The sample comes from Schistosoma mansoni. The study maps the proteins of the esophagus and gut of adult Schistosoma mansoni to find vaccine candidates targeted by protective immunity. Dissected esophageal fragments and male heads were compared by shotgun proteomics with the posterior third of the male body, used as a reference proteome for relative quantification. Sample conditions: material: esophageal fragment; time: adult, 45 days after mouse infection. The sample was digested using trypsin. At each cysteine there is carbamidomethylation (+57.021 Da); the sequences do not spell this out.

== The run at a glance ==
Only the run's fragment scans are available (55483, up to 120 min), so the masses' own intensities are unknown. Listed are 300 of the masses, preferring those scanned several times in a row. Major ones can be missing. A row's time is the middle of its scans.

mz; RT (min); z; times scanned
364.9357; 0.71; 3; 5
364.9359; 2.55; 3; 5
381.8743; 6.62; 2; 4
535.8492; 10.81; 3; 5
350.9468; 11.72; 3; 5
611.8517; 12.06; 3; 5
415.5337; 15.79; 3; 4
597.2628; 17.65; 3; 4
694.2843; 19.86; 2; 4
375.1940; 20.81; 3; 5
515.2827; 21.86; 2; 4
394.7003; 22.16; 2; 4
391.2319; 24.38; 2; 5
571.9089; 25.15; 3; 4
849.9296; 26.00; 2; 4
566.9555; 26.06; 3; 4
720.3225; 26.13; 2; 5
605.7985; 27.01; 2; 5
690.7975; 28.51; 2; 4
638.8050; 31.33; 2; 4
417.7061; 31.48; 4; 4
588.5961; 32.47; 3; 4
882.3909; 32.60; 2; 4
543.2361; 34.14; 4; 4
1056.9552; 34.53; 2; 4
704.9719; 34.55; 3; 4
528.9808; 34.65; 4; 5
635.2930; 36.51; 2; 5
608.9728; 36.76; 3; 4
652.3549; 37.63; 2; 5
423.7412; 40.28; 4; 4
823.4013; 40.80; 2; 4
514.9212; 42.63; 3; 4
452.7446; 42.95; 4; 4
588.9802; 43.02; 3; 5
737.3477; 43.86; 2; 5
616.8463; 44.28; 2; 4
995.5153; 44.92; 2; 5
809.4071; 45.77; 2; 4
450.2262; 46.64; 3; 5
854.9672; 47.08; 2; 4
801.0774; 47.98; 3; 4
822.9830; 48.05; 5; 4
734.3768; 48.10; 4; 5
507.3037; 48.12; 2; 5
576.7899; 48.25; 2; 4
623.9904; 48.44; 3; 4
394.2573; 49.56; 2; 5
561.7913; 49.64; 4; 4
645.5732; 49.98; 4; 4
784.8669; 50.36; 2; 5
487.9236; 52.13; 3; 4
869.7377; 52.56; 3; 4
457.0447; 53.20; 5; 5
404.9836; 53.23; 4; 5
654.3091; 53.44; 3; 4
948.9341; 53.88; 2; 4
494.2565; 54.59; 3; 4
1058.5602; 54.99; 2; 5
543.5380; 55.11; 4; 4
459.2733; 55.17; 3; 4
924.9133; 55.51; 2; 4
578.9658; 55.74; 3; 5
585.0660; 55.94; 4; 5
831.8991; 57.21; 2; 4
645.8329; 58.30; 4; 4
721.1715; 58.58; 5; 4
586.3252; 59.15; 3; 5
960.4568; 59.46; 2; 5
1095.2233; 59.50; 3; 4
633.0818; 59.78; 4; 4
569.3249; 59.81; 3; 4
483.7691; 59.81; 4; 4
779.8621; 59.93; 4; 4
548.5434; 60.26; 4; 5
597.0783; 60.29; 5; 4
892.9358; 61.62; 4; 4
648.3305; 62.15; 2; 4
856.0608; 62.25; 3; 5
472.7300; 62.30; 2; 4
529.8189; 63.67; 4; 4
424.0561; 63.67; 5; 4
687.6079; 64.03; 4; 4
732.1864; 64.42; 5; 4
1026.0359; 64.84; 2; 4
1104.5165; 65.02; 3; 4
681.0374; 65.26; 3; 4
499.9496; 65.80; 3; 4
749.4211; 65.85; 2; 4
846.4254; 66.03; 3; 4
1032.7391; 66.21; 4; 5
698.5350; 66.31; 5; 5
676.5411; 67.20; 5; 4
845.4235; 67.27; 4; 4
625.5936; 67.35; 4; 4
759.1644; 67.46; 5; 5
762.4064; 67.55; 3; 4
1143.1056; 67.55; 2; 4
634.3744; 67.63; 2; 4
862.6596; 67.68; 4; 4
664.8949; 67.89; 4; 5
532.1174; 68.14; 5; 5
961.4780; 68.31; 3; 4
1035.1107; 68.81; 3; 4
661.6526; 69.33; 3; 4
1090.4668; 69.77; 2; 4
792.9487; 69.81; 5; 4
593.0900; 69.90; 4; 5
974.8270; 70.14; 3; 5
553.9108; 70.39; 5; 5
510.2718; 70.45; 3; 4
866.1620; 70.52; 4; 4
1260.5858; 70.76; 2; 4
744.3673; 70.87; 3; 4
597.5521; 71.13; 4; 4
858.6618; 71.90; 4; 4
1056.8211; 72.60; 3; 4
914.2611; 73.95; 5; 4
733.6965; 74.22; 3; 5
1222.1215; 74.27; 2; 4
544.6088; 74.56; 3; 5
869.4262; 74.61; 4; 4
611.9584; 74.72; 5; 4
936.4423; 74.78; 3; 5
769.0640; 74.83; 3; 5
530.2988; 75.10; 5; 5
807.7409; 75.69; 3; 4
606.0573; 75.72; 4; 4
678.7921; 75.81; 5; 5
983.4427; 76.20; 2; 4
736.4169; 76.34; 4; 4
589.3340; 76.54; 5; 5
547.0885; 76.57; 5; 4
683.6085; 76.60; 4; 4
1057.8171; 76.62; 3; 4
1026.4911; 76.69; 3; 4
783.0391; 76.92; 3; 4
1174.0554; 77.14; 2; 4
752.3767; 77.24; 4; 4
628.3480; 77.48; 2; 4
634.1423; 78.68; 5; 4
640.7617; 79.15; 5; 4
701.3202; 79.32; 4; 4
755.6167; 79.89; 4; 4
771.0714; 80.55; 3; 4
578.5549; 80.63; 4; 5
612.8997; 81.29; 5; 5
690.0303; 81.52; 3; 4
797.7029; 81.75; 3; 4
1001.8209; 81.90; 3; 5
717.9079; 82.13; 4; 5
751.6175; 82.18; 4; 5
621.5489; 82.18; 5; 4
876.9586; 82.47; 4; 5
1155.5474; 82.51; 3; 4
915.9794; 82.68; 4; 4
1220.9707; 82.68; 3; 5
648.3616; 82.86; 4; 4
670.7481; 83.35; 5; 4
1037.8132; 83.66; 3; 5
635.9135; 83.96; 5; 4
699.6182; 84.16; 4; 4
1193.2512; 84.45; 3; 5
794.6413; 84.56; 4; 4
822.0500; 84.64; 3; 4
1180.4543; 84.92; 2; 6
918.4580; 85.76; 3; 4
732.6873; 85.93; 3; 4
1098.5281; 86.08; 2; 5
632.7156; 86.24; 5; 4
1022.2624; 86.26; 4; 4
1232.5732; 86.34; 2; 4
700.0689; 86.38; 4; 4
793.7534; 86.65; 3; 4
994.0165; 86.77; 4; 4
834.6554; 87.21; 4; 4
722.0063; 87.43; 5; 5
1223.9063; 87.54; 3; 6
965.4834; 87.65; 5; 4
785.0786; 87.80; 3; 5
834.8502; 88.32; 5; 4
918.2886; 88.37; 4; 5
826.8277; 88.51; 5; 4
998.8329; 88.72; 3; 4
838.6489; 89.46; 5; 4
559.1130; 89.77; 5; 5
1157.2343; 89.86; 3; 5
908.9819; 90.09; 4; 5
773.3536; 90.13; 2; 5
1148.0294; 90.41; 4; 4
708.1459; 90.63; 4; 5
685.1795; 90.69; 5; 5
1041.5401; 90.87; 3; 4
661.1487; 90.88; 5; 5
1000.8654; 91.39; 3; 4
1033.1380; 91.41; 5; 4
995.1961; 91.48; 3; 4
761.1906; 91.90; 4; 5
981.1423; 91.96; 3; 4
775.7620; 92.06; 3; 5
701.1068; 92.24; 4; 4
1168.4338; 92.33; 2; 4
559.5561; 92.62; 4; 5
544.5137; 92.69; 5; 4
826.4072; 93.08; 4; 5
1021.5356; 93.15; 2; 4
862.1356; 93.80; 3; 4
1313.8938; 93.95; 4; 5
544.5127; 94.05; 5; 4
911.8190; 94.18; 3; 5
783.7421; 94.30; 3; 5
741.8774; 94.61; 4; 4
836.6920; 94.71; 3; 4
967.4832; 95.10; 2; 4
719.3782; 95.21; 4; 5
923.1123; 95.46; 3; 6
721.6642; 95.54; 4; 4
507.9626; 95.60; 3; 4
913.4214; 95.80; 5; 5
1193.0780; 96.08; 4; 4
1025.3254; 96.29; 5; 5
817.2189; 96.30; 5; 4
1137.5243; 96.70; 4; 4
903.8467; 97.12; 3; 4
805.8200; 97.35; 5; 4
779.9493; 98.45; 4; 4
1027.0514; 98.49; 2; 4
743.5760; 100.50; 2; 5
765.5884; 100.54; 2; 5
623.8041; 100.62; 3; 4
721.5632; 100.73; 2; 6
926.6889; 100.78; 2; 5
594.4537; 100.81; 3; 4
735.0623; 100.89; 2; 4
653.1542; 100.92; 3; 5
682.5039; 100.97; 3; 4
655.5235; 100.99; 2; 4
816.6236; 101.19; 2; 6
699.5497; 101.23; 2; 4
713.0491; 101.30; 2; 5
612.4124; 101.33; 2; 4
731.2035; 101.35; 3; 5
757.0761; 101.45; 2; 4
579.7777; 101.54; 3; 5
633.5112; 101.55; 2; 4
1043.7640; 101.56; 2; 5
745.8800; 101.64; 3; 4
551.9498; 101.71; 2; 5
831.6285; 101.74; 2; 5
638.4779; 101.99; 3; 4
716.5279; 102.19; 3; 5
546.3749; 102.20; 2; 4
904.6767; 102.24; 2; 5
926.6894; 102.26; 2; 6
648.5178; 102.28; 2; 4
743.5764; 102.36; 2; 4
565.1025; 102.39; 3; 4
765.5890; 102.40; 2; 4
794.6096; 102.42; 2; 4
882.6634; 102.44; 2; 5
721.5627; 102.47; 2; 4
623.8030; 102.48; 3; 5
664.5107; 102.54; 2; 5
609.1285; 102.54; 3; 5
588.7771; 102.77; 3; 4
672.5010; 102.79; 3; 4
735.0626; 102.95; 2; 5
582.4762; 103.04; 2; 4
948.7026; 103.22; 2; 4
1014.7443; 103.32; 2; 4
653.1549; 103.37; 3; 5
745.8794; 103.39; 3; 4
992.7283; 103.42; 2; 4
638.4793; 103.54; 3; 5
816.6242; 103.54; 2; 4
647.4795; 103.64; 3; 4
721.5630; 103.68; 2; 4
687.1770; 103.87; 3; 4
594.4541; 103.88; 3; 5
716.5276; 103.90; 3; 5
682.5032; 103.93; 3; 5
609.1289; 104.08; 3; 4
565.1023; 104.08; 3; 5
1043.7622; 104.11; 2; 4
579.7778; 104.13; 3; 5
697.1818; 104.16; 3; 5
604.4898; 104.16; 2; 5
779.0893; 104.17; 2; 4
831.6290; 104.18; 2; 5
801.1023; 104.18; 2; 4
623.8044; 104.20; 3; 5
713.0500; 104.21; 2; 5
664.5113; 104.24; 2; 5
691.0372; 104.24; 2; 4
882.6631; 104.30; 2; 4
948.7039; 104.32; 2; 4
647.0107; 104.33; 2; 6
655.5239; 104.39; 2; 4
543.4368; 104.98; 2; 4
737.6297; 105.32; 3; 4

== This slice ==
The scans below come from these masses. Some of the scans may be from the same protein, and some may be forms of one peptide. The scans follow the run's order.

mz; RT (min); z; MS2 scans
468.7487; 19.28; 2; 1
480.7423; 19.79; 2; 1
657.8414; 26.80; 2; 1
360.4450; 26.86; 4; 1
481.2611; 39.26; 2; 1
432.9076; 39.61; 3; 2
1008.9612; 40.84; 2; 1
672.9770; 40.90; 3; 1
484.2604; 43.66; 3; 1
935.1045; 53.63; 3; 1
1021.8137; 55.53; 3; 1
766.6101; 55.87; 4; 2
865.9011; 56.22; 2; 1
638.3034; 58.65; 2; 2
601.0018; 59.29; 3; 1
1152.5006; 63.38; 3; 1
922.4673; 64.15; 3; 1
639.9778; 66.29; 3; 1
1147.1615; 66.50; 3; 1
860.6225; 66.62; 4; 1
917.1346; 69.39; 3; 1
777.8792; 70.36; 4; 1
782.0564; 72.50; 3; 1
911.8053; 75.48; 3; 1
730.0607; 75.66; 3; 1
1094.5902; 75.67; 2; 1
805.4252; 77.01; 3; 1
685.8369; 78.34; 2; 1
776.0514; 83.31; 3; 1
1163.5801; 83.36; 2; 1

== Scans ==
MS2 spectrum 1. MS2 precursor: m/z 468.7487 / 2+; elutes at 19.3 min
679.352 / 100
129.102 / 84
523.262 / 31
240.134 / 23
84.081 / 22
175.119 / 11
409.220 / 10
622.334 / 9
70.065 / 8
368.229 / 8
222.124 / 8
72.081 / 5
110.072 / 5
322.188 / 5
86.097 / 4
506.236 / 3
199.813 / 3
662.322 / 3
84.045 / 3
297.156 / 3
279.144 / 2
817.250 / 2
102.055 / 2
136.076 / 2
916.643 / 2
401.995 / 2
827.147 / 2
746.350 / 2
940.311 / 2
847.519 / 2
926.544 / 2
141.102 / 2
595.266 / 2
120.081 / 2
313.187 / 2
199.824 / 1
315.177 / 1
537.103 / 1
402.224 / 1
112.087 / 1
Matched peaks:
679.352: y6
523.262: y4
240.134: b2-H2O
84.081: imm K-NH3
175.119: y1
409.220: y3
622.334: y5
72.081: imm V
322.188: y2
506.236: y4-NH3
662.322: y6-NH3
84.045: imm E-H2O
297.156: b3-H2O
102.055: a1
120.081: imm F
112.087: imm R-NH3
Best hit: EKGVNSFR
Posterior probability: 99%
From: dihydropyrimidinase (G4VES1)

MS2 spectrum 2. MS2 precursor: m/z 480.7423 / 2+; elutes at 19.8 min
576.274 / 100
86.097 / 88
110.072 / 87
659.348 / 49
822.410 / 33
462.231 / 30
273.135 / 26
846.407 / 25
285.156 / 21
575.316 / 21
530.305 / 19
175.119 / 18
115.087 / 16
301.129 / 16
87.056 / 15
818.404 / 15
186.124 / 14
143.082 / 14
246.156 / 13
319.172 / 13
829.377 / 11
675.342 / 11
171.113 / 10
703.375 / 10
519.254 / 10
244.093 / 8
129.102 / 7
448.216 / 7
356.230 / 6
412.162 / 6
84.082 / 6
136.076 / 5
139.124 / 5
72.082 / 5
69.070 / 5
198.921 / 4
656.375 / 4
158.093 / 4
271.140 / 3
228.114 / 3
Matched peaks:
86.097: imm L/I
462.231: y4
575.316: y5
175.119: y1
115.087: a2
818.404: y7
143.082: b2
246.156: y2
703.375: y6
158.093: y1-NH3
Best hit: AADQISEAR
Posterior probability: 99%
From: dihydropyrimidinase (G4VES1)

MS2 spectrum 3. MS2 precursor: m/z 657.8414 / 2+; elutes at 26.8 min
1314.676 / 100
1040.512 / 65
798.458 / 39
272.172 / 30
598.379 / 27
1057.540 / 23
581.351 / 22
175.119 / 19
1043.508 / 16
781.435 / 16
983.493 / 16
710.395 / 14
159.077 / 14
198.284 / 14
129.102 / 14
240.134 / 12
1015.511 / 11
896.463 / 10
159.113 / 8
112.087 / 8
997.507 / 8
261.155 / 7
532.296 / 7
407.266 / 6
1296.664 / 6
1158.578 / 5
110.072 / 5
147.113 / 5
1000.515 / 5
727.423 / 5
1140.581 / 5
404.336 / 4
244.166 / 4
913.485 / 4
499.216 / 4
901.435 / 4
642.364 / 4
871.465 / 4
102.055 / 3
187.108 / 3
Matched peaks:
1314.676: prec
1040.512: y10-NH3
798.458: y7
272.172: y2
598.379: y5
1057.540: y10
581.351: y5-NH3
175.119: y1
1043.508: b11
781.435: y7-NH3
983.493: y9-NH3
710.395: y6-NH3
159.077: b2
240.134: b3-H2O
1015.511: a11
896.463: y8-NH3
159.113: internal-SV-CO
112.087: imm R-NH3
1000.515: y9
727.423: y6
913.485: y8
499.216: b6-H2O
102.055: imm E
187.108: internal-SV
Best hit: ASVGSDAEGLRPR
Posterior probability: 99%
From: dihydropyrimidinase (G4VES1)

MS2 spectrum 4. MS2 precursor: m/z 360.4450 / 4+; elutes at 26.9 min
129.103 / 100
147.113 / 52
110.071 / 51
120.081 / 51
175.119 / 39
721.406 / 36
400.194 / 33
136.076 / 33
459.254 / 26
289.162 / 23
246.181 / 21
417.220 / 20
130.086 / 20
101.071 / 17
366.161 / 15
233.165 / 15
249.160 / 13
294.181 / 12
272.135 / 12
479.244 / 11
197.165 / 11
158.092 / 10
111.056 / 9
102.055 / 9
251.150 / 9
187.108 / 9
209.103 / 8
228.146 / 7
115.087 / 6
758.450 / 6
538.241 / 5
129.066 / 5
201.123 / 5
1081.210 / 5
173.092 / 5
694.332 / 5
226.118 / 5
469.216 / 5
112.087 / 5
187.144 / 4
Matched peaks:
110.071: imm H
175.119: y1
400.194: y3-NH3
459.254: b8-H2O^2
289.162: y2
417.220: y3
101.071: imm Q
366.161: internal-PMH
272.135: y2-NH3
479.244: internal-LPMH
158.092: y1-NH3
694.332: internal-PMHLQS
112.087: imm R-NH3
Best hit: KLPMHLQSSQNR
Posterior probability: 90%
From: dihydropyrimidinase (G4VES1)

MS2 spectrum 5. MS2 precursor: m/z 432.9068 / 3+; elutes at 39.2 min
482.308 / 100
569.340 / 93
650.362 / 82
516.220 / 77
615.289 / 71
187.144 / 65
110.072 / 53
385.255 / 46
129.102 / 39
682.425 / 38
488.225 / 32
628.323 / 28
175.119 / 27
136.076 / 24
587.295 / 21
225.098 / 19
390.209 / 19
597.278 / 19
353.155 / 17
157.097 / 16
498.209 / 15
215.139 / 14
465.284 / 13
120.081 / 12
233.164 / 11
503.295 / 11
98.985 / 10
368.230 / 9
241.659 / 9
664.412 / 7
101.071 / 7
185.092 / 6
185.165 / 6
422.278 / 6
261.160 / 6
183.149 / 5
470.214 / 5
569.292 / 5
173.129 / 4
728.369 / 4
Matched peaks:
482.308: y4
569.340: y5
516.220: b5
615.289: b6
110.072: imm H
385.255: y3
682.425: y6
488.225: a5
175.119: y1
136.076: imm Y
587.295: a6
225.098: b2
597.278: b6-H2O
353.155: b4
157.097: internal-SP-CO
498.209: b5-H2O
465.284: y4-NH3
368.230: y3-NH3
241.659: y4^2
664.412: y6-H2O
185.092: internal-SP
728.369: b7
Best hit: HSAGYVLSPPLR
Posterior probability: 99%
From: dihydropyrimidinase (G4VES1)

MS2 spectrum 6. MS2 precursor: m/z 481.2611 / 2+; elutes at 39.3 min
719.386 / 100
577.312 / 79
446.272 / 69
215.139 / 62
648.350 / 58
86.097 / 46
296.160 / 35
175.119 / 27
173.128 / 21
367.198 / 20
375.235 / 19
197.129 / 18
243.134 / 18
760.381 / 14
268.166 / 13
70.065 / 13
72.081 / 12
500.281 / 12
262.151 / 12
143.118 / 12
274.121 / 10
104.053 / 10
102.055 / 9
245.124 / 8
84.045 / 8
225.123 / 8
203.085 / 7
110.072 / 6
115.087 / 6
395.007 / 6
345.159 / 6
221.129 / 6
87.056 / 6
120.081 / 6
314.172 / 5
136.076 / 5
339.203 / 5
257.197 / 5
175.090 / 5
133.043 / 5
Matched peaks:
719.386: y7
577.312: y5
446.272: y4
215.139: a2
648.350: y6
86.097: imm L/I
296.160: b3-H2O
175.119: y1
367.198: b4-H2O
375.235: y3
243.134: b2
262.151: y2
274.121: internal-AAM
104.053: imm M
102.055: a1
245.124: y2-NH3
84.045: imm E-H2O
225.123: b2-H2O
203.085: internal-AM
345.159: internal-AAMA
314.172: b3
175.090: internal-AM-CO
Best hit: ELAAMAISR
Posterior probability: 99%
From: Actin-related protein 2/3 complex subunit 3 (G4VSI1)

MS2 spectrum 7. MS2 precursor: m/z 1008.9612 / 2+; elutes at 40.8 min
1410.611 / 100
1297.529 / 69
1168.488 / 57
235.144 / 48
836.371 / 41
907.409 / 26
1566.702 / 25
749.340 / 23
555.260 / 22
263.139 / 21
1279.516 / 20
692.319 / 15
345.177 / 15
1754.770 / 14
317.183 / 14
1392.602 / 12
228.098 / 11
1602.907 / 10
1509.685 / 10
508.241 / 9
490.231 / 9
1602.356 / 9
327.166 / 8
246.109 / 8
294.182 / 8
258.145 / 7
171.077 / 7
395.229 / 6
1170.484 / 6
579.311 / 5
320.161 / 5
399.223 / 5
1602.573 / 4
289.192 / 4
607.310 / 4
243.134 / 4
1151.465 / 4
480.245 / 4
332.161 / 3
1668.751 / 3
Matched peaks:
1410.611: y12
1297.529: y11
1168.488: y10
235.144: a2
836.371: y7
907.409: y8
1566.702: y14
749.340: y6
555.260: y4
263.139: b2
1279.516: y11-H2O
692.319: y5
345.177: internal-VSTG
1754.770: y16
1392.602: y12-H2O
228.098: internal-STG-H2O
1509.685: y13
508.241: b5
490.231: b5-H2O
246.109: internal-STG
294.182: y2
258.145: internal-TGV
395.229: y3
579.311: a6
399.223: internal-GVLE
607.310: b6
243.134: internal-LE
1151.465: y10-NH3
480.245: a5
332.161: b3-H2O
Best hit: YVSTGVLECTASGHCTFK
Posterior probability: 99%
From: dihydropyrimidinase (G4VES1)

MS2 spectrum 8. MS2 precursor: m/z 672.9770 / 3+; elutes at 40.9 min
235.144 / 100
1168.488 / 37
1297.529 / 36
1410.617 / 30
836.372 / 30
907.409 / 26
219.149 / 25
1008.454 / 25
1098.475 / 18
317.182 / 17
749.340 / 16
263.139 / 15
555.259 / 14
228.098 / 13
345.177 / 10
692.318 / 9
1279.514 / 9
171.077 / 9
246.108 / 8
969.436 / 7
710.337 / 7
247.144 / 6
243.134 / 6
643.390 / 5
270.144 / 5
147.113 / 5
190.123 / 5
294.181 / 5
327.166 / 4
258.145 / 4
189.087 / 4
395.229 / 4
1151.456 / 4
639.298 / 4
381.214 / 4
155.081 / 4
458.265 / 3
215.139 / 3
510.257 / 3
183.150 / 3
The same neutral mass as scan 7, in a different charge state and at about the same time. Recurring here: that scan's y4, y5, y6, y7, y8, y10, y11 and y12.
Matched peaks:
235.144: a2
1168.488: y10
1297.529: y11
1410.617: y12
836.372: y7
907.409: y8
1008.454: y9
749.340: y6
263.139: b2
555.259: y4
228.098: internal-STG-H2O
345.177: internal-VSTG
692.318: y5
1279.514: y11-H2O
171.077: internal-ST-H2O
246.108: internal-STG
243.134: internal-LE
147.113: y1
294.181: y2
258.145: internal-TGV
189.087: internal-ST
395.229: y3
1151.456: y10-NH3
215.139: internal-LE-CO
Best hit: YVSTGVLECTASGHCTFK
Posterior probability: 99%
From: dihydropyrimidinase (G4VES1)

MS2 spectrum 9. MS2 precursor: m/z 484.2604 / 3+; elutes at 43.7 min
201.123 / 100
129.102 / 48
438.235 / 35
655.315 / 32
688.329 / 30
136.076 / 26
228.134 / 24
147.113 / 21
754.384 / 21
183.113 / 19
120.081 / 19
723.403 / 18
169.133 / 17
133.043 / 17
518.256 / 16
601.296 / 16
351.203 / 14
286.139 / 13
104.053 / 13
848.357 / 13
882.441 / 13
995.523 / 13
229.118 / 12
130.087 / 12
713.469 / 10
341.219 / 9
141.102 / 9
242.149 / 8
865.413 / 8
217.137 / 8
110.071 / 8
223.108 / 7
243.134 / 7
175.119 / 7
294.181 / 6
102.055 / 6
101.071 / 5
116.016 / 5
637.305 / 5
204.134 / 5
Matched peaks:
201.123: a2
129.102: y1-H2O
438.235: b5-H2O
655.315: y6
228.134: internal-QV
147.113: y1
754.384: y7
518.256: y5
286.139: b3
882.441: y8
995.523: y9
229.118: b2
130.087: y1-NH3
341.219: internal-VLQ
242.149: internal-LQ
865.413: y8-NH3
110.071: imm H
102.055: imm E
101.071: imm Q
637.305: y6-H2O
204.134: y2
Best hit: DLGAVLQVHAENGK
Posterior probability: 99%
From: dihydropyrimidinase (G4VES1)

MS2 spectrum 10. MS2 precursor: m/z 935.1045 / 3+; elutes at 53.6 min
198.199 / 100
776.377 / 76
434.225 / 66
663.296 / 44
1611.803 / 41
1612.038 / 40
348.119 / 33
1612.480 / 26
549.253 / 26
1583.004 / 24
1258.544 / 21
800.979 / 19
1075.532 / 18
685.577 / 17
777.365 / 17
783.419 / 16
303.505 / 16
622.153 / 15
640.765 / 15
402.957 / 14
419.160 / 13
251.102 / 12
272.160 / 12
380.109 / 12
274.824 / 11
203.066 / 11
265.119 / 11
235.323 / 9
Matched peaks:
776.377: y7
434.225: y4
663.296: y6
348.119: b3-H2O
549.253: y5
1075.532: y10
203.066: b2
Best hit: DSYTGPISTEFTGPM(ox)KDAIINN(deam)GTEK
Posterior probability: 30%
Runners-up: DSYTGPISTEFTGP(ox)MKDAIINN(deam)GTEK - 15%; DSYTGP(ox)ISTEFTGPMKDAIINN(deam)GTEK - 15%
Too few site-determining ions to place the modification firmly.
From: dihydropyrimidinase (G4VES1), if the peptide is right

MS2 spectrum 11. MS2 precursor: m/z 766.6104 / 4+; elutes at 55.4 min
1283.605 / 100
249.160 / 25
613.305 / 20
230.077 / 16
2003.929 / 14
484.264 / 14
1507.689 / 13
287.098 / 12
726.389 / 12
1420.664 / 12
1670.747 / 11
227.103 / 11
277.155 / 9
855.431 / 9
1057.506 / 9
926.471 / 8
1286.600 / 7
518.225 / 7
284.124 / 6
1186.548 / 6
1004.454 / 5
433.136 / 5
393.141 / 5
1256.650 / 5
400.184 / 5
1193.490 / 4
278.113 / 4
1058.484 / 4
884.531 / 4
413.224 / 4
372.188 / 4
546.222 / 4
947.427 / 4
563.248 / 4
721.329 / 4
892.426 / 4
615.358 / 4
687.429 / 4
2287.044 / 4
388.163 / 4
Matched peaks:
1283.605: y11
249.160: a2
613.305: y5
230.077: internal-ND
2003.929: y17
484.264: y4
1507.689: y13
287.098: internal-NDG
726.389: y6
1420.664: y12
1670.747: y14
227.103: internal-PE
277.155: b2
855.431: y7
1057.506: y9
926.471: y8
284.124: internal-GPE
1186.548: y10
393.141: internal-YND
400.184: internal-NDGI
278.113: internal-YN
1058.484: y18-NH3^2
413.224: y3
546.222: b5-NH3
563.248: b5
892.426: y15^2
2287.044: y20
388.163: internal-YSH
Best hit: IYNDGITGPEGYLYSHPEMAEIEATHR
Posterior probability: 99%
From: dihydropyrimidinase (G4VES1)

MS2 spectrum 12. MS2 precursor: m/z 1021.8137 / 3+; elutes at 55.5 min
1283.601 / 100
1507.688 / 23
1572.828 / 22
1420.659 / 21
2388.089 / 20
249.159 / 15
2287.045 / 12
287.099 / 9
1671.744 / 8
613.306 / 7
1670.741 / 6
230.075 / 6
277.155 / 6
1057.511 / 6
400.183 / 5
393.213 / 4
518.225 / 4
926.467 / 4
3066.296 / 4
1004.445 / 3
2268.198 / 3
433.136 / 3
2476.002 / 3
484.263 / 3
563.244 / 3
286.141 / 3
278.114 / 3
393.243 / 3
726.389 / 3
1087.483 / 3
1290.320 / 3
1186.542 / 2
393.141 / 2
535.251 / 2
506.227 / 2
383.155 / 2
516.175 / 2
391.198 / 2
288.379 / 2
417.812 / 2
Same neutral mass as scan 11, at another charge and at about the same time. Recurring here: that scan's y8, y9, y10, y11, y12, y13, y14 and y20.
Matched peaks:
1283.601: y11
1507.688: y13
1420.659: y12
2388.089: y21
249.159: a2
2287.045: y20
287.099: internal-NDG
1671.744: y14 iso1
613.306: y5
1670.741: y14
230.075: internal-ND
277.155: b2
1057.511: y9
400.183: internal-NDGI
926.467: y8
484.263: y4
563.244: b5
286.141: internal-DGI
278.114: internal-YN
726.389: y6
1186.542: y10
393.141: internal-YND
535.251: a5
506.227: b4
391.198: b3
Best hit: IYNDGITGPEGYLYSHPEMAEIEATHR
Posterior probability: 99%
From: dihydropyrimidinase (G4VES1)

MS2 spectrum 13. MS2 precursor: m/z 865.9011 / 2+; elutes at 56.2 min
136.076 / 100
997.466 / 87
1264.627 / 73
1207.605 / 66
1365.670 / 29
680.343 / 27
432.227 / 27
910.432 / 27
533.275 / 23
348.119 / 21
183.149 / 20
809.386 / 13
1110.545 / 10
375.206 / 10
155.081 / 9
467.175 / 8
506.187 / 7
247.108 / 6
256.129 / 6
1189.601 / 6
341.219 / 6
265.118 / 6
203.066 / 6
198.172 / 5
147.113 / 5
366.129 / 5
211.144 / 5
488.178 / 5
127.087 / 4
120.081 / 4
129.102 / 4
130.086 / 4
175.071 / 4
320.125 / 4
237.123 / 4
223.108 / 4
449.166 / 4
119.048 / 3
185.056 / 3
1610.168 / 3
Matched peaks:
136.076: imm Y
997.466: y9
1264.627: y12
1207.605: y11
1365.670: y13
680.343: y6
432.227: y4
910.432: y8
533.275: y5
348.119: b3-H2O
183.149: internal-PI-CO
809.386: y7
1110.545: y10
375.206: y3
155.081: internal-GP
467.175: b4
506.187: b5-H2O
247.108: internal-YT-H2O
256.129: internal-TGP
1189.601: y11-H2O
265.118: internal-YT
203.066: b2
147.113: y1
366.129: b3
211.144: internal-PI
127.087: internal-GP-CO
120.081: imm F
129.102: y1-H2O
130.086: y1-NH3
175.071: a2
237.123: internal-YT-CO
449.166: b4-H2O
185.056: b2-H2O
Best hit: DSYTGPISTEFTGPMK
Posterior probability: 99%
From: dihydropyrimidinase (G4VES1)

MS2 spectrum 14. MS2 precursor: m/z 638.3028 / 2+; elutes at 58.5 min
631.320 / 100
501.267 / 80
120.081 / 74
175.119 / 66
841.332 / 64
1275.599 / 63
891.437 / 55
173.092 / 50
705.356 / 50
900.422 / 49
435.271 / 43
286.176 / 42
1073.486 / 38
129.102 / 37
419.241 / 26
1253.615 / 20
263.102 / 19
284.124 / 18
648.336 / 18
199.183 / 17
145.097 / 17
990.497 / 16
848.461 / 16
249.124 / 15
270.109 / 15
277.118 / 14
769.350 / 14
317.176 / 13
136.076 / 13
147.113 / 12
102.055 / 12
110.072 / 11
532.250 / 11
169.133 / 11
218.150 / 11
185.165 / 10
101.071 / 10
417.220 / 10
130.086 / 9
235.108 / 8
Matched peaks:
631.320: y5
120.081: imm F
175.119: y1
1275.599: prec
900.422: y8
419.241: y3
263.102: b2
270.109: internal-PGD
235.108: a2
Best hit: FDIPGDPDFPR
Posterior probability: 99%
From: Actin-related protein 2/3 complex subunit 3 (G4VSI1)
Probable second peptide in the scan: TAIVWGFPADAK, 2+, precursor 638.34. Ions: y1 147.113, b2 173.092, y2 218.150, b3 286.176, y5 501.267, y6 648.336, y7 705.356, y8 891.437

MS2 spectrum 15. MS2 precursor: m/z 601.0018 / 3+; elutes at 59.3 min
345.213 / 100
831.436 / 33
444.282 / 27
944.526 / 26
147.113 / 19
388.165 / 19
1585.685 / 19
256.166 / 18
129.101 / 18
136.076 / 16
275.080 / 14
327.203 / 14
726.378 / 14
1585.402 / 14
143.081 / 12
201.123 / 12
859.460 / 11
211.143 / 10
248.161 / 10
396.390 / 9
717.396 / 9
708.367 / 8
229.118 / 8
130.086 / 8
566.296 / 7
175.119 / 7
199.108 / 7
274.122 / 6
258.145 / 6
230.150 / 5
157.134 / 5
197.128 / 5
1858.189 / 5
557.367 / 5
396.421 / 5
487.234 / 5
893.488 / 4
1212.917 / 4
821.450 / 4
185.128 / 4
Matched peaks:
345.213: y3
831.436: y7
444.282: y4
944.526: y8
147.113: y1
388.165: internal-INC
256.166: b3
129.101: y1-H2O
275.080: internal-NC
327.203: b4
726.378: b9-H2O
143.081: b2
248.161: y2
717.396: y6
130.086: y1-NH3
199.108: internal-PT
274.122: internal-CI
230.150: y2-H2O
157.134: internal-AL-CO
197.128: internal-VP
557.367: y5
487.234: internal-NCIV
821.450: y16-NH3^2
185.128: internal-AL
Best hit: AALAGGTTTIINCIVPTK
Posterior probability: 99%
From: dihydropyrimidinase (G4VES1)

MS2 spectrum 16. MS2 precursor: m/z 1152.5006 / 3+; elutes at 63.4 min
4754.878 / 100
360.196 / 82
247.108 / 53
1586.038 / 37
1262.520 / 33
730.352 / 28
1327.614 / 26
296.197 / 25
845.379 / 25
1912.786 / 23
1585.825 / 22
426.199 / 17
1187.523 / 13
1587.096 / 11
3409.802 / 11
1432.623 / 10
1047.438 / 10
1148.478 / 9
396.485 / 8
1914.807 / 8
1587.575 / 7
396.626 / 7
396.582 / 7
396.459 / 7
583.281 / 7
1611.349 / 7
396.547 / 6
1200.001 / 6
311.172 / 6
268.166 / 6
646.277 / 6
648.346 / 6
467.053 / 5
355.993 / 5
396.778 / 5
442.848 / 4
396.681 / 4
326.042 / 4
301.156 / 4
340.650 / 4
Matched peaks:
360.196: b3
247.108: b2
1262.520: y11
730.352: y6
296.197: b3-CH4SO
845.379: y7
426.199: internal-PGGVD
1432.623: y13
1047.438: y9
1148.478: y10
583.281: y5
311.172: internal-PGGV
268.166: internal-IPG
Best hit: M(ox)VIPGGVDPHTCFDSSCFGLNTSDDFYSGTR
Posterior probability: 90%
From: dihydropyrimidinase (G4VES1)

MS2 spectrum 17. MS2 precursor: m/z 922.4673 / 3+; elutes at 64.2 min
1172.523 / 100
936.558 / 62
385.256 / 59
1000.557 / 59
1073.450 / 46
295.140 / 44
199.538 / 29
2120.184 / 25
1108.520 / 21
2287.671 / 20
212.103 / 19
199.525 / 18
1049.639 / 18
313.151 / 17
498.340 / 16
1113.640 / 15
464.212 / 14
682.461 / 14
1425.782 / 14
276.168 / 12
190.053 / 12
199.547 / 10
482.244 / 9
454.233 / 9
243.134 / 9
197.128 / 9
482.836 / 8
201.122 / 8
Matched peaks:
1172.523: b9
936.558: y9-CH4SO
385.256: y3
1000.557: y9
1073.450: b8
295.140: internal-PNT-H2O
1108.520: b9-CH4SO
212.103: internal-PN
1049.639: y10-CH4SO
313.151: internal-PNT
498.340: y4
1113.640: y10
682.461: y6
1425.782: y13
190.053: b1
197.128: internal-VP
Best hit: (ac)-M(ox)FVHHSEFVPAPNTIGNM(ox)ALLPLR
Posterior probability: 90%
From: Actin-related protein 2/3 complex subunit 3 (G4VSI1)

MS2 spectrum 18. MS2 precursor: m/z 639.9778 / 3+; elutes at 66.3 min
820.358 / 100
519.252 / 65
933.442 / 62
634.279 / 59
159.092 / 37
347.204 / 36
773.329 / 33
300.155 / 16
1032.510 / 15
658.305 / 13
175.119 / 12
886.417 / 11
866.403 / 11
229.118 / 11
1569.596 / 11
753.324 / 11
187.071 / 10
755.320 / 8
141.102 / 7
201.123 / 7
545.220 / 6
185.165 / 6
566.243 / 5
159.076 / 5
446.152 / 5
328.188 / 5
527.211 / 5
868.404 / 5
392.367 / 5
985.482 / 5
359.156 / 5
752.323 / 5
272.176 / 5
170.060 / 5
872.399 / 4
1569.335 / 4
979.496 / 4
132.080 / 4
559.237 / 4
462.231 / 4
Matched peaks:
820.358: y7
519.252: y5
933.442: y8
634.279: y6
159.092: imm W
347.204: y3
773.329: b8
300.155: internal-ADL
1032.510: y9
658.305: b7
175.119: y1
886.417: b9
229.118: b2
187.071: internal-DA
755.320: b8-H2O
201.123: a2
159.076: internal-DA-CO
328.188: b3
868.404: b9-H2O
985.482: b10
359.156: internal-DVGS
462.231: y4
Best hit: IDVGSDADLVIWDGDATR
Posterior probability: 99%
From: dihydropyrimidinase (G4VES1)

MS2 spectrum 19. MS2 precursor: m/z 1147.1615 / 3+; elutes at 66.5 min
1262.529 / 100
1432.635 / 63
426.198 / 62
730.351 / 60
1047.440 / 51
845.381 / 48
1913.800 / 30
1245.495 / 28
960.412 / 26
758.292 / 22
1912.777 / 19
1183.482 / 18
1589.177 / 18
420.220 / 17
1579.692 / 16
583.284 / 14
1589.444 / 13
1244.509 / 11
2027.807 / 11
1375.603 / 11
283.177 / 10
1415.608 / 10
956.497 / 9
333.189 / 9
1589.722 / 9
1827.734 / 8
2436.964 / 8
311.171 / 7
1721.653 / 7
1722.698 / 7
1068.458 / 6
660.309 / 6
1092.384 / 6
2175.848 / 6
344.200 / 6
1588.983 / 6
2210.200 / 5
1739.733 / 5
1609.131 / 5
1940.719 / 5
Compared with scan 16, the neutral mass is about 16.02 Da lighter. Shared peaks include scan 16's y5, y6, y7, y9, y11 and y13.
Matched peaks:
1262.529: y11
1432.635: y13
426.198: internal-PGGVD
730.351: y6
1047.440: y9
845.381: y7
1913.800: y17
1245.495: y11-NH3
960.412: y8
758.292: internal-PHTCFD
420.220: y4
1579.692: y14
583.284: y5
1244.509: y11-H2O
1375.603: y12
1415.608: y13-NH3
333.189: y3
2436.964: y21
311.171: internal-PGGV
1722.698: y15-NH3
344.200: b3
1739.733: y15
Best hit: MVIPGGVDPHTCFDSSCFGLNTSDDFYSGTR
Posterior probability: 99%
From: dihydropyrimidinase (G4VES1)

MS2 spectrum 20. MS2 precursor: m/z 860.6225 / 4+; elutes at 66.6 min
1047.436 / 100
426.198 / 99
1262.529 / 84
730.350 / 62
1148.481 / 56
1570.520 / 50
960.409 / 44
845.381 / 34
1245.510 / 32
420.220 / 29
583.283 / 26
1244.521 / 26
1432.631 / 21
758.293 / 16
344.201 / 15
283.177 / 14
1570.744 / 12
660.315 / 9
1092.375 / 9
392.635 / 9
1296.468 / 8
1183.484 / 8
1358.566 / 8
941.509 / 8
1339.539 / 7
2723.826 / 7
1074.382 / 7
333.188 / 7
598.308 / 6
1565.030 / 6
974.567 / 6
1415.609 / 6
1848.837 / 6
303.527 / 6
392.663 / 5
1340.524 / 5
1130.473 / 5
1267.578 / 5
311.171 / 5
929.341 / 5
The same neutral mass as scan 19, at another charge and at about the same time. The peaks in common include scan 19's y4, y5, y6, y7, y8, y9, y11 and y13.
Matched peaks:
1047.436: y9
426.198: internal-PGGVD
1262.529: y11
730.350: y6
1148.481: y10
960.409: y8
845.381: y7
1245.510: y11-NH3
420.220: y4
583.283: y5
1244.521: y11-H2O
1432.631: y13
758.293: internal-PHTCFD
344.201: b3
333.188: y3
1415.609: y13-NH3
1130.473: y10-H2O
311.171: internal-PGGV
Best hit: MVIPGGVDPHTCFDSSCFGLNTSDDFYSGTR
Posterior probability: 90%
From: dihydropyrimidinase (G4VES1)

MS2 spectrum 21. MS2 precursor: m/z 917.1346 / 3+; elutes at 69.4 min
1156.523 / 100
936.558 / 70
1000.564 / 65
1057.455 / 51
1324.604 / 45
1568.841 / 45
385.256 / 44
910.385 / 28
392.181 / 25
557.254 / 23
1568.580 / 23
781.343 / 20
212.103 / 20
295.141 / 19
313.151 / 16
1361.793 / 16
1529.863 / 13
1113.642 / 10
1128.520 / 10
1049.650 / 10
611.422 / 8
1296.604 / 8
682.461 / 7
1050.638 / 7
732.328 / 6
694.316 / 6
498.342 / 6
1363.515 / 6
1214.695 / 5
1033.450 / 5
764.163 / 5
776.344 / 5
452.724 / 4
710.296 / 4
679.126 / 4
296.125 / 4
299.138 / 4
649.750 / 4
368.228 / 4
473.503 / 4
Against scan 17, the neutral mass is about 16.00 Da lighter. Shared peaks include scan 17's y3, y4, y6, y9 and y10. Moved by the same mass: that scan's b8 to 1057.455, b9 to 1156.523.
Matched peaks:
1156.523: b9
936.558: y9-CH4SO
1000.564: y9
1057.455: b8
1324.604: b11
385.256: y3
910.385: b7
557.254: b4
781.343: b6
212.103: internal-PN
295.141: internal-PNT-H2O
313.151: internal-PNT
1361.793: y13-CH4SO
1113.642: y10
1049.650: y10-CH4SO
611.422: y5
682.461: y6
694.316: b5
498.342: y4
1214.695: y11
368.228: y3-NH3
Best hit: (ac)-MFVHHSEFVPAPNTIGNM(ox)ALLPLR
Posterior probability: 99%
From: Actin-related protein 2/3 complex subunit 3 (G4VSI1)

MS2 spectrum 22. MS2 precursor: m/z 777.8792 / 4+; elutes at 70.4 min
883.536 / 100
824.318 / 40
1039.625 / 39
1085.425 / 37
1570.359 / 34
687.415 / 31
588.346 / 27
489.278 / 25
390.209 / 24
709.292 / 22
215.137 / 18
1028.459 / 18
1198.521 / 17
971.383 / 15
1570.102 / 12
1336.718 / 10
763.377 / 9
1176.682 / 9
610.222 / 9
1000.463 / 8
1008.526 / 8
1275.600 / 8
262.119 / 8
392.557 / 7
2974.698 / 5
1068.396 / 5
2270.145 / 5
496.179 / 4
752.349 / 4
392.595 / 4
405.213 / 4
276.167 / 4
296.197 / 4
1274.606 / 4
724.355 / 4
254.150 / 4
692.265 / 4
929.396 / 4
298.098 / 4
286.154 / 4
Matched peaks:
883.536: y9
824.318: b7
1039.625: y11
1085.425: b9
687.415: y7
588.346: y6
489.278: y5
390.209: y4
709.292: b6
1198.521: b10
971.383: b8
1336.718: y13
1176.682: y12
610.222: b5
262.119: internal-FN
1068.396: b9-NH3
496.179: b4
296.197: internal-VPV
254.150: internal-GVP
692.265: b6-NH3
298.098: internal-CH
286.154: y3-NH3
Best hit: NN(deam)HENVDFNIFEGLQCHGVPVVVVSAGR
Posterior probability: 65%
Runners-up: N(deam)NHENVDFNIFEGLQCHGVPVVVVSAGR - 30%
Too few site-determining ions to place the modification firmly.
From: dihydropyrimidinase (G4VES1)

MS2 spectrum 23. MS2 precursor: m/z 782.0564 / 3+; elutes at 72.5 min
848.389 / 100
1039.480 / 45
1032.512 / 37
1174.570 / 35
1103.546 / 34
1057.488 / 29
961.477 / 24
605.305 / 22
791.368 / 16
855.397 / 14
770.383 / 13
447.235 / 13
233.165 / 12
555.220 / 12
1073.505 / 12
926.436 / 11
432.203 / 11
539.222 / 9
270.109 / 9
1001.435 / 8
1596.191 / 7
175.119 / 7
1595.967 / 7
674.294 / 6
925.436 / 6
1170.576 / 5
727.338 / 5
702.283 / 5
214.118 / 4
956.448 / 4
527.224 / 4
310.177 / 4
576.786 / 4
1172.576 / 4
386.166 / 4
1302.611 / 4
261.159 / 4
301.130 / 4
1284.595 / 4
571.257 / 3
Matched peaks:
848.389: y8
1039.480: b10-H2O
1032.512: y10
1103.546: y11
1057.488: b10
961.477: y9
605.305: y5
791.368: y7
770.383: b7
447.235: y3
555.220: b5-NH3
1170.576: b11
214.118: internal-AAA
956.448: b9
310.177: y2
1172.576: prec^2
386.166: internal-NGN(deam)V
301.130: b2
Best hit: WNGN(deam)VVVGETLAAALGADGTHYK
Posterior probability: 50%
Runners-up: WN(deam)GNVVVGETLAAALGADGTHYK - 45%
Too few site-determining ions to place the modification firmly.
From: dihydropyrimidinase (G4VES1)

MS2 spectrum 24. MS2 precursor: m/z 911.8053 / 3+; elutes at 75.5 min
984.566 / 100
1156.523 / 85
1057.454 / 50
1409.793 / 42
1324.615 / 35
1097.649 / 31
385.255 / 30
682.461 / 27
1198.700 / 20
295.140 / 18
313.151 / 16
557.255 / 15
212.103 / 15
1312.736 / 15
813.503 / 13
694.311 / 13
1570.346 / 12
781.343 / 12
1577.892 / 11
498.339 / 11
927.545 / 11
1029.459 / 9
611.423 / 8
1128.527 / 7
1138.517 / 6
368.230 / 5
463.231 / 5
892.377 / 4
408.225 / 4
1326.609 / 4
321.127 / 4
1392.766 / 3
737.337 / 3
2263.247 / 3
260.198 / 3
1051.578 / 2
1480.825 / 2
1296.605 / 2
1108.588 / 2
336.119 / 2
Relative to scan 21, this peptide measures about 15.99 Da lighter. Recurring here: scan 21's b6, b8, b9, b11, y3, y4, y5 and y6. Moved by the same mass: that scan's y9 to 984.566, y10 to 1097.649, y11 to 1198.700.
Matched peaks:
984.566: y9
1156.523: b9
1057.454: b8
1409.793: y13
1324.615: b11
1097.649: y10
385.255: y3
682.461: y6
1198.700: y11
295.140: internal-PNT-H2O
313.151: internal-PNT
557.255: b4
212.103: internal-PN
1312.736: y12
813.503: y7
694.311: b5
781.343: b6
1577.892: y15
498.339: y4
927.545: y8
1029.459: a8
611.423: y5
1128.527: a9
1138.517: b9-H2O
368.230: y3-NH3
892.377: b7-H2O
321.127: b2
1392.766: y13-NH3
1480.825: y14
Best hit: (ac)-MFVHHSEFVPAPNTIGNMALLPLR
Posterior probability: 99%
From: Actin-related protein 2/3 complex subunit 3 (G4VSI1)

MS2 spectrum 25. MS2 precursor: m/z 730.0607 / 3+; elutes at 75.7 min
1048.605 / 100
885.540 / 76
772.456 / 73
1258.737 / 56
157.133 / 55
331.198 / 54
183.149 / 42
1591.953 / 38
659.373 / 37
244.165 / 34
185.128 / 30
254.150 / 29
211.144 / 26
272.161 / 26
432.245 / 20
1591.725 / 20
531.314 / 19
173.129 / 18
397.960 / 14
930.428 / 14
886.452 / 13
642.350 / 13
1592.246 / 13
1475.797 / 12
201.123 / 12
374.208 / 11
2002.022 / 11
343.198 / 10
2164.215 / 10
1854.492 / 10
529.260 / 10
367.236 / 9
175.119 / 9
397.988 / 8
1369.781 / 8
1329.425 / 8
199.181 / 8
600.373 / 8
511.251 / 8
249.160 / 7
Matched peaks:
1048.605: y9
885.540: y8
772.456: y7
1258.737: y11
157.133: a2
331.198: y3
183.149: internal-PL-CO
659.373: y6
244.165: y2
185.128: b2
254.150: b3-H2O
211.144: internal-PL
272.161: b3
432.245: y4
531.314: y5
173.129: internal-IS-CO
930.428: b10
642.350: b7
1475.797: y13
201.123: internal-IS
374.208: internal-PLY
367.236: b4-H2O
600.373: internal-PLYIL
Best hit: AISLADAAGCPLYILQVTSPK
Posterior probability: 99%
From: dihydropyrimidinase (G4VES1)

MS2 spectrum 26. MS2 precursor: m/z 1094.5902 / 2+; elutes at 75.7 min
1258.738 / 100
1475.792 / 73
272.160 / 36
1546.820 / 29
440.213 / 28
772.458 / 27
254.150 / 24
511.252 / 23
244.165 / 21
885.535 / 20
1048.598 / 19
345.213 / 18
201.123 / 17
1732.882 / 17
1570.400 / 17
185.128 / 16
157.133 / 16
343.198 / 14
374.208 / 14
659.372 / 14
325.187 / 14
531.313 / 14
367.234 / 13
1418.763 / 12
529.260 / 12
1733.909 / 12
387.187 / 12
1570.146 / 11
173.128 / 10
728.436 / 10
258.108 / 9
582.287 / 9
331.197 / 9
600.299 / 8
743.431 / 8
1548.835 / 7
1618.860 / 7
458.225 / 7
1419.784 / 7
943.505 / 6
Same neutral mass as scan 25, at another charge and at about the same time. Recurring here: scan 25's y3, y5, y6, y7, y8, y9, y11 and y13.
Matched peaks:
1258.738: y11
1475.792: y13
272.160: b3
1546.820: y14
772.458: y7
254.150: b3-H2O
244.165: y2
885.535: y8
1048.598: y9
201.123: internal-IS
1732.882: y16
185.128: b2
157.133: a2
374.208: internal-PLY
659.372: y6
531.313: y5
367.234: b4-H2O
1418.763: y12
387.187: internal-SLAD
173.128: internal-IS-CO
728.436: internal-PLYILQ
258.108: internal-ADA
331.197: y3
Best hit: AISLADAAGCPLYILQVTSPK
Posterior probability: 98%
From: dihydropyrimidinase (G4VES1)

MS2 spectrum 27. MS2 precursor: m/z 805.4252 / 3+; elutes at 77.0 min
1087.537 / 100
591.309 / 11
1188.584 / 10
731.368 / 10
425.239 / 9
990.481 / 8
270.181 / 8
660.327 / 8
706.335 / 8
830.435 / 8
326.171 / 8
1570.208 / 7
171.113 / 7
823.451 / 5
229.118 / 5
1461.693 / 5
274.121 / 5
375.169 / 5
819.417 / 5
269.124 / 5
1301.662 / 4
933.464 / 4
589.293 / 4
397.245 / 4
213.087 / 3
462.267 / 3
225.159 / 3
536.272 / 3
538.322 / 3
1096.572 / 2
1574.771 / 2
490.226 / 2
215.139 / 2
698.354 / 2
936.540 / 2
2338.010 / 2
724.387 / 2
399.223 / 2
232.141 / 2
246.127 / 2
Matched peaks:
171.113: b2
933.464: y8
462.267: y4
Best hit: AVQAIKPGYRHPYEDRASSLR
Posterior probability: 35%
Probable second peptide in the scan: SASDM(ox)VLADDNFSTIVAAVEEGR, 3+, precursor 805.04. Ions: y2 232.141, y4 490.226, y5 589.293, y6 660.327, y7 731.368, y8 830.435

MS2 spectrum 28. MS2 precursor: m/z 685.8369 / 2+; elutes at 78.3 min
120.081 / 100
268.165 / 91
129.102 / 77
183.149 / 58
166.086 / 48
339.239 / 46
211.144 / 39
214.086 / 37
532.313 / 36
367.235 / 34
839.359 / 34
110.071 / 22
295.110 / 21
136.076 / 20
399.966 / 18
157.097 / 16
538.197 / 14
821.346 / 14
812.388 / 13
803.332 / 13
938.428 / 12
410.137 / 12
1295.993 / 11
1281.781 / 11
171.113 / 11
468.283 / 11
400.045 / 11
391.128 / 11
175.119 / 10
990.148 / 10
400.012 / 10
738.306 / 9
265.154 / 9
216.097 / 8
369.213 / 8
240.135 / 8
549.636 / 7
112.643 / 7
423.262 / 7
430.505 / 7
Matched peaks:
120.081: imm F
268.165: internal-PLG
166.086: y1
532.313: y5
367.235: internal-PLGV
839.359: b7
295.110: b2
538.197: b4
821.346: b7-H2O
410.137: b3
391.128: internal-M(ox)DQ
738.306: b6
265.154: y2
369.213: internal-TPLG
Best hit: FM(ox)DQSLTPLGVF
Posterior probability: 99%
From: Actin-related protein 2/3 complex subunit 3 (G4VSI1)

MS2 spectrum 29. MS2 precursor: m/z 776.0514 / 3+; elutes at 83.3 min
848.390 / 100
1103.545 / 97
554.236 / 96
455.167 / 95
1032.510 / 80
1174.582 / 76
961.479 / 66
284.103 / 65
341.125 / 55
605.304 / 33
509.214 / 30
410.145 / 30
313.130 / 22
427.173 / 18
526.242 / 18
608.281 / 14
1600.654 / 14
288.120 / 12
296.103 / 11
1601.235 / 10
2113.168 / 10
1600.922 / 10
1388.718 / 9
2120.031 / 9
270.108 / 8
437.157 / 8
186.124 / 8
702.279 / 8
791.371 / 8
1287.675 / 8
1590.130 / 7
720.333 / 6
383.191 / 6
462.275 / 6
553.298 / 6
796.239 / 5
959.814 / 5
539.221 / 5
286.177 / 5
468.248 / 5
Matched peaks:
848.390: y8
1103.545: y11
554.236: b5
455.167: b4
1032.510: y10
1174.582: y12
961.479: y9
284.103: b2-NH3
341.125: b3-NH3
605.304: y5
427.173: a4
526.242: a5
288.120: internal-GET
1388.718: y14
270.108: internal-GET-H2O
437.157: b4-H2O
791.371: y7
1287.675: y13
720.333: y6
286.177: internal-TLA
Best hit: WNGN(-nh3)VVVGETLAAALGADGTHYK
Posterior probability: 45%
Runners-up: WN(-nh3)GNVVVGETLAAALGADGTHYK - 25%
Too few site-determining ions to place the modification firmly.
From: dihydropyrimidinase (G4VES1), if the peptide is right

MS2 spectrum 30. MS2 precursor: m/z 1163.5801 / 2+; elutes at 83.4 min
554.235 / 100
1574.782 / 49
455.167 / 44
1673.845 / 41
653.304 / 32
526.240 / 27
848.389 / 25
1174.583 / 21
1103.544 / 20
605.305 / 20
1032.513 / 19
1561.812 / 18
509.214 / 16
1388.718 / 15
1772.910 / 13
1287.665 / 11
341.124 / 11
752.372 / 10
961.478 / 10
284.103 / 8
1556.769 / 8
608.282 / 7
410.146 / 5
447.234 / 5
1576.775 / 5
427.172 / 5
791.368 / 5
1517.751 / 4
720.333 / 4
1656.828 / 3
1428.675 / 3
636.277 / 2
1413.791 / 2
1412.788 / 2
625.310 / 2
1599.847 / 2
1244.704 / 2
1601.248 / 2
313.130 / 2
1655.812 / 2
Matched peaks:
554.235: b5
1574.782: y16
455.167: b4
1673.845: y17
653.304: b6
526.240: a5
848.389: y8
1174.583: y12
1103.544: y11
605.305: y5
1032.513: y10
1388.718: y14
1772.910: y18
1287.665: y13
341.124: b3
752.372: b7
961.478: y9
284.103: b2
1556.769: y16-H2O
447.234: y3
427.172: a4
791.368: y7
1517.751: y15
720.333: y6
1656.828: y17-NH3
636.277: b6-NH3
625.310: a6
313.130: a3
Best hit: WN(-nh3)GNVVVGETLAAALGADGTHYK
Posterior probability: 50%
Runners-up: WNGN(-nh3)VVVGETLAAALGADGTHYK - 20%
Too few site-determining ions to place the modification firmly.
From: dihydropyrimidinase (G4VES1), if the peptide is right

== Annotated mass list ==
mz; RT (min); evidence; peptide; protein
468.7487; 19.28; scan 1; EKGVNSFR; dihydropyrimidinase (G4VES1)
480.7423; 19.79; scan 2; AADQISEAR; dihydropyrimidinase (G4VES1)
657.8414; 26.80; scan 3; ASVGSDAEGLRPR; dihydropyrimidinase (G4VES1)
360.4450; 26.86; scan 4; KLPMHLQSSQNR; dihydropyrimidinase (G4VES1)
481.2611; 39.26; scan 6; ELAAMAISR; Actin-related protein 2/3 complex subunit 3 (G4VSI1)
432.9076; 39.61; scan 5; HSAGYVLSPPLR; dihydropyrimidinase (G4VES1)
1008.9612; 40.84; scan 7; YVSTGVLECTASGHCTFK; dihydropyrimidinase (G4VES1)
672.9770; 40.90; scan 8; YVSTGVLECTASGHCTFK; dihydropyrimidinase (G4VES1)
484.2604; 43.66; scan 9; DLGAVLQVHAENGK; dihydropyrimidinase (G4VES1)
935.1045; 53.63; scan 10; DSYTGPISTEFTGPM(ox)KDAIINN(deam)GTEK (only a guess); dihydropyrimidinase (G4VES1), if the peptide is right
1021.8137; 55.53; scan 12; IYNDGITGPEGYLYSHPEMAEIEATHR; dihydropyrimidinase (G4VES1)
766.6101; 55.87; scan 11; IYNDGITGPEGYLYSHPEMAEIEATHR; dihydropyrimidinase (G4VES1)
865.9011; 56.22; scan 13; DSYTGPISTEFTGPMK; dihydropyrimidinase (G4VES1)
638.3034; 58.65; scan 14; FDIPGDPDFPR; Actin-related protein 2/3 complex subunit 3 (G4VSI1)
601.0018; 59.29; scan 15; AALAGGTTTIINCIVPTK; dihydropyrimidinase (G4VES1)
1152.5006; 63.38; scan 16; M(ox)VIPGGVDPHTCFDSSCFGLNTSDDFYSGTR; dihydropyrimidinase (G4VES1)
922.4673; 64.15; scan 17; (ac)-M(ox)FVHHSEFVPAPNTIGNM(ox)ALLPLR; Actin-related protein 2/3 complex subunit 3 (G4VSI1)
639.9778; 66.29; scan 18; IDVGSDADLVIWDGDATR; dihydropyrimidinase (G4VES1)
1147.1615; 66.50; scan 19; MVIPGGVDPHTCFDSSCFGLNTSDDFYSGTR; dihydropyrimidinase (G4VES1)
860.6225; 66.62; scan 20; MVIPGGVDPHTCFDSSCFGLNTSDDFYSGTR; dihydropyrimidinase (G4VES1)
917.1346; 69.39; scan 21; (ac)-MFVHHSEFVPAPNTIGNM(ox)ALLPLR; Actin-related protein 2/3 complex subunit 3 (G4VSI1)
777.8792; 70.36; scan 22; NN(deam)HENVDFNIFEGLQCHGVPVVVVSAGR (site uncertain); dihydropyrimidinase (G4VES1)
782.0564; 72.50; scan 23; WNGN(deam)VVVGETLAAALGADGTHYK (site uncertain); dihydropyrimidinase (G4VES1)
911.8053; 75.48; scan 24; (ac)-MFVHHSEFVPAPNTIGNMALLPLR; Actin-related protein 2/3 complex subunit 3 (G4VSI1)
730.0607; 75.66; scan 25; AISLADAAGCPLYILQVTSPK; dihydropyrimidinase (G4VES1)
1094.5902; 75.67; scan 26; AISLADAAGCPLYILQVTSPK; dihydropyrimidinase (G4VES1)
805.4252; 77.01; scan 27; AVQAIKPGYRHPYEDRASSLR (only a guess); -
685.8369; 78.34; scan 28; FM(ox)DQSLTPLGVF; Actin-related protein 2/3 complex subunit 3 (G4VSI1)
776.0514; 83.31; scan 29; WNGN(-nh3)VVVGETLAAALGADGTHYK (only a guess); dihydropyrimidinase (G4VES1), if the peptide is right
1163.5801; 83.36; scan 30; WN(-nh3)GNVVVGETLAAALGADGTHYK (uncertain); dihydropyrimidinase (G4VES1), if the peptide is right

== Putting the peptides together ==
- Scans 1, 2, 3, 4, 5, 7, 8, 9, 11, 12, 13, 15, 16, 18, 19, 20, 22, 23, 25 and 26: 15 peptides of dihydropyrimidinase (G4VES1). These scans cover residues 12-23, 71-119, 164-171, 196-209, 218-297, 303-314, 326-343, 407-424, 430-457, 503-518 and 529-541 of its 587 residues. Scans 10, 29 and 30 may belong here too.
- Scans 6, 14, 17, 21, 24 and 28: 4 peptides of Actin-related protein 2/3 complex subunit 3 (G4VSI1). These scans cover residues 1-24, 94-113 and 170-181 of its 181 residues.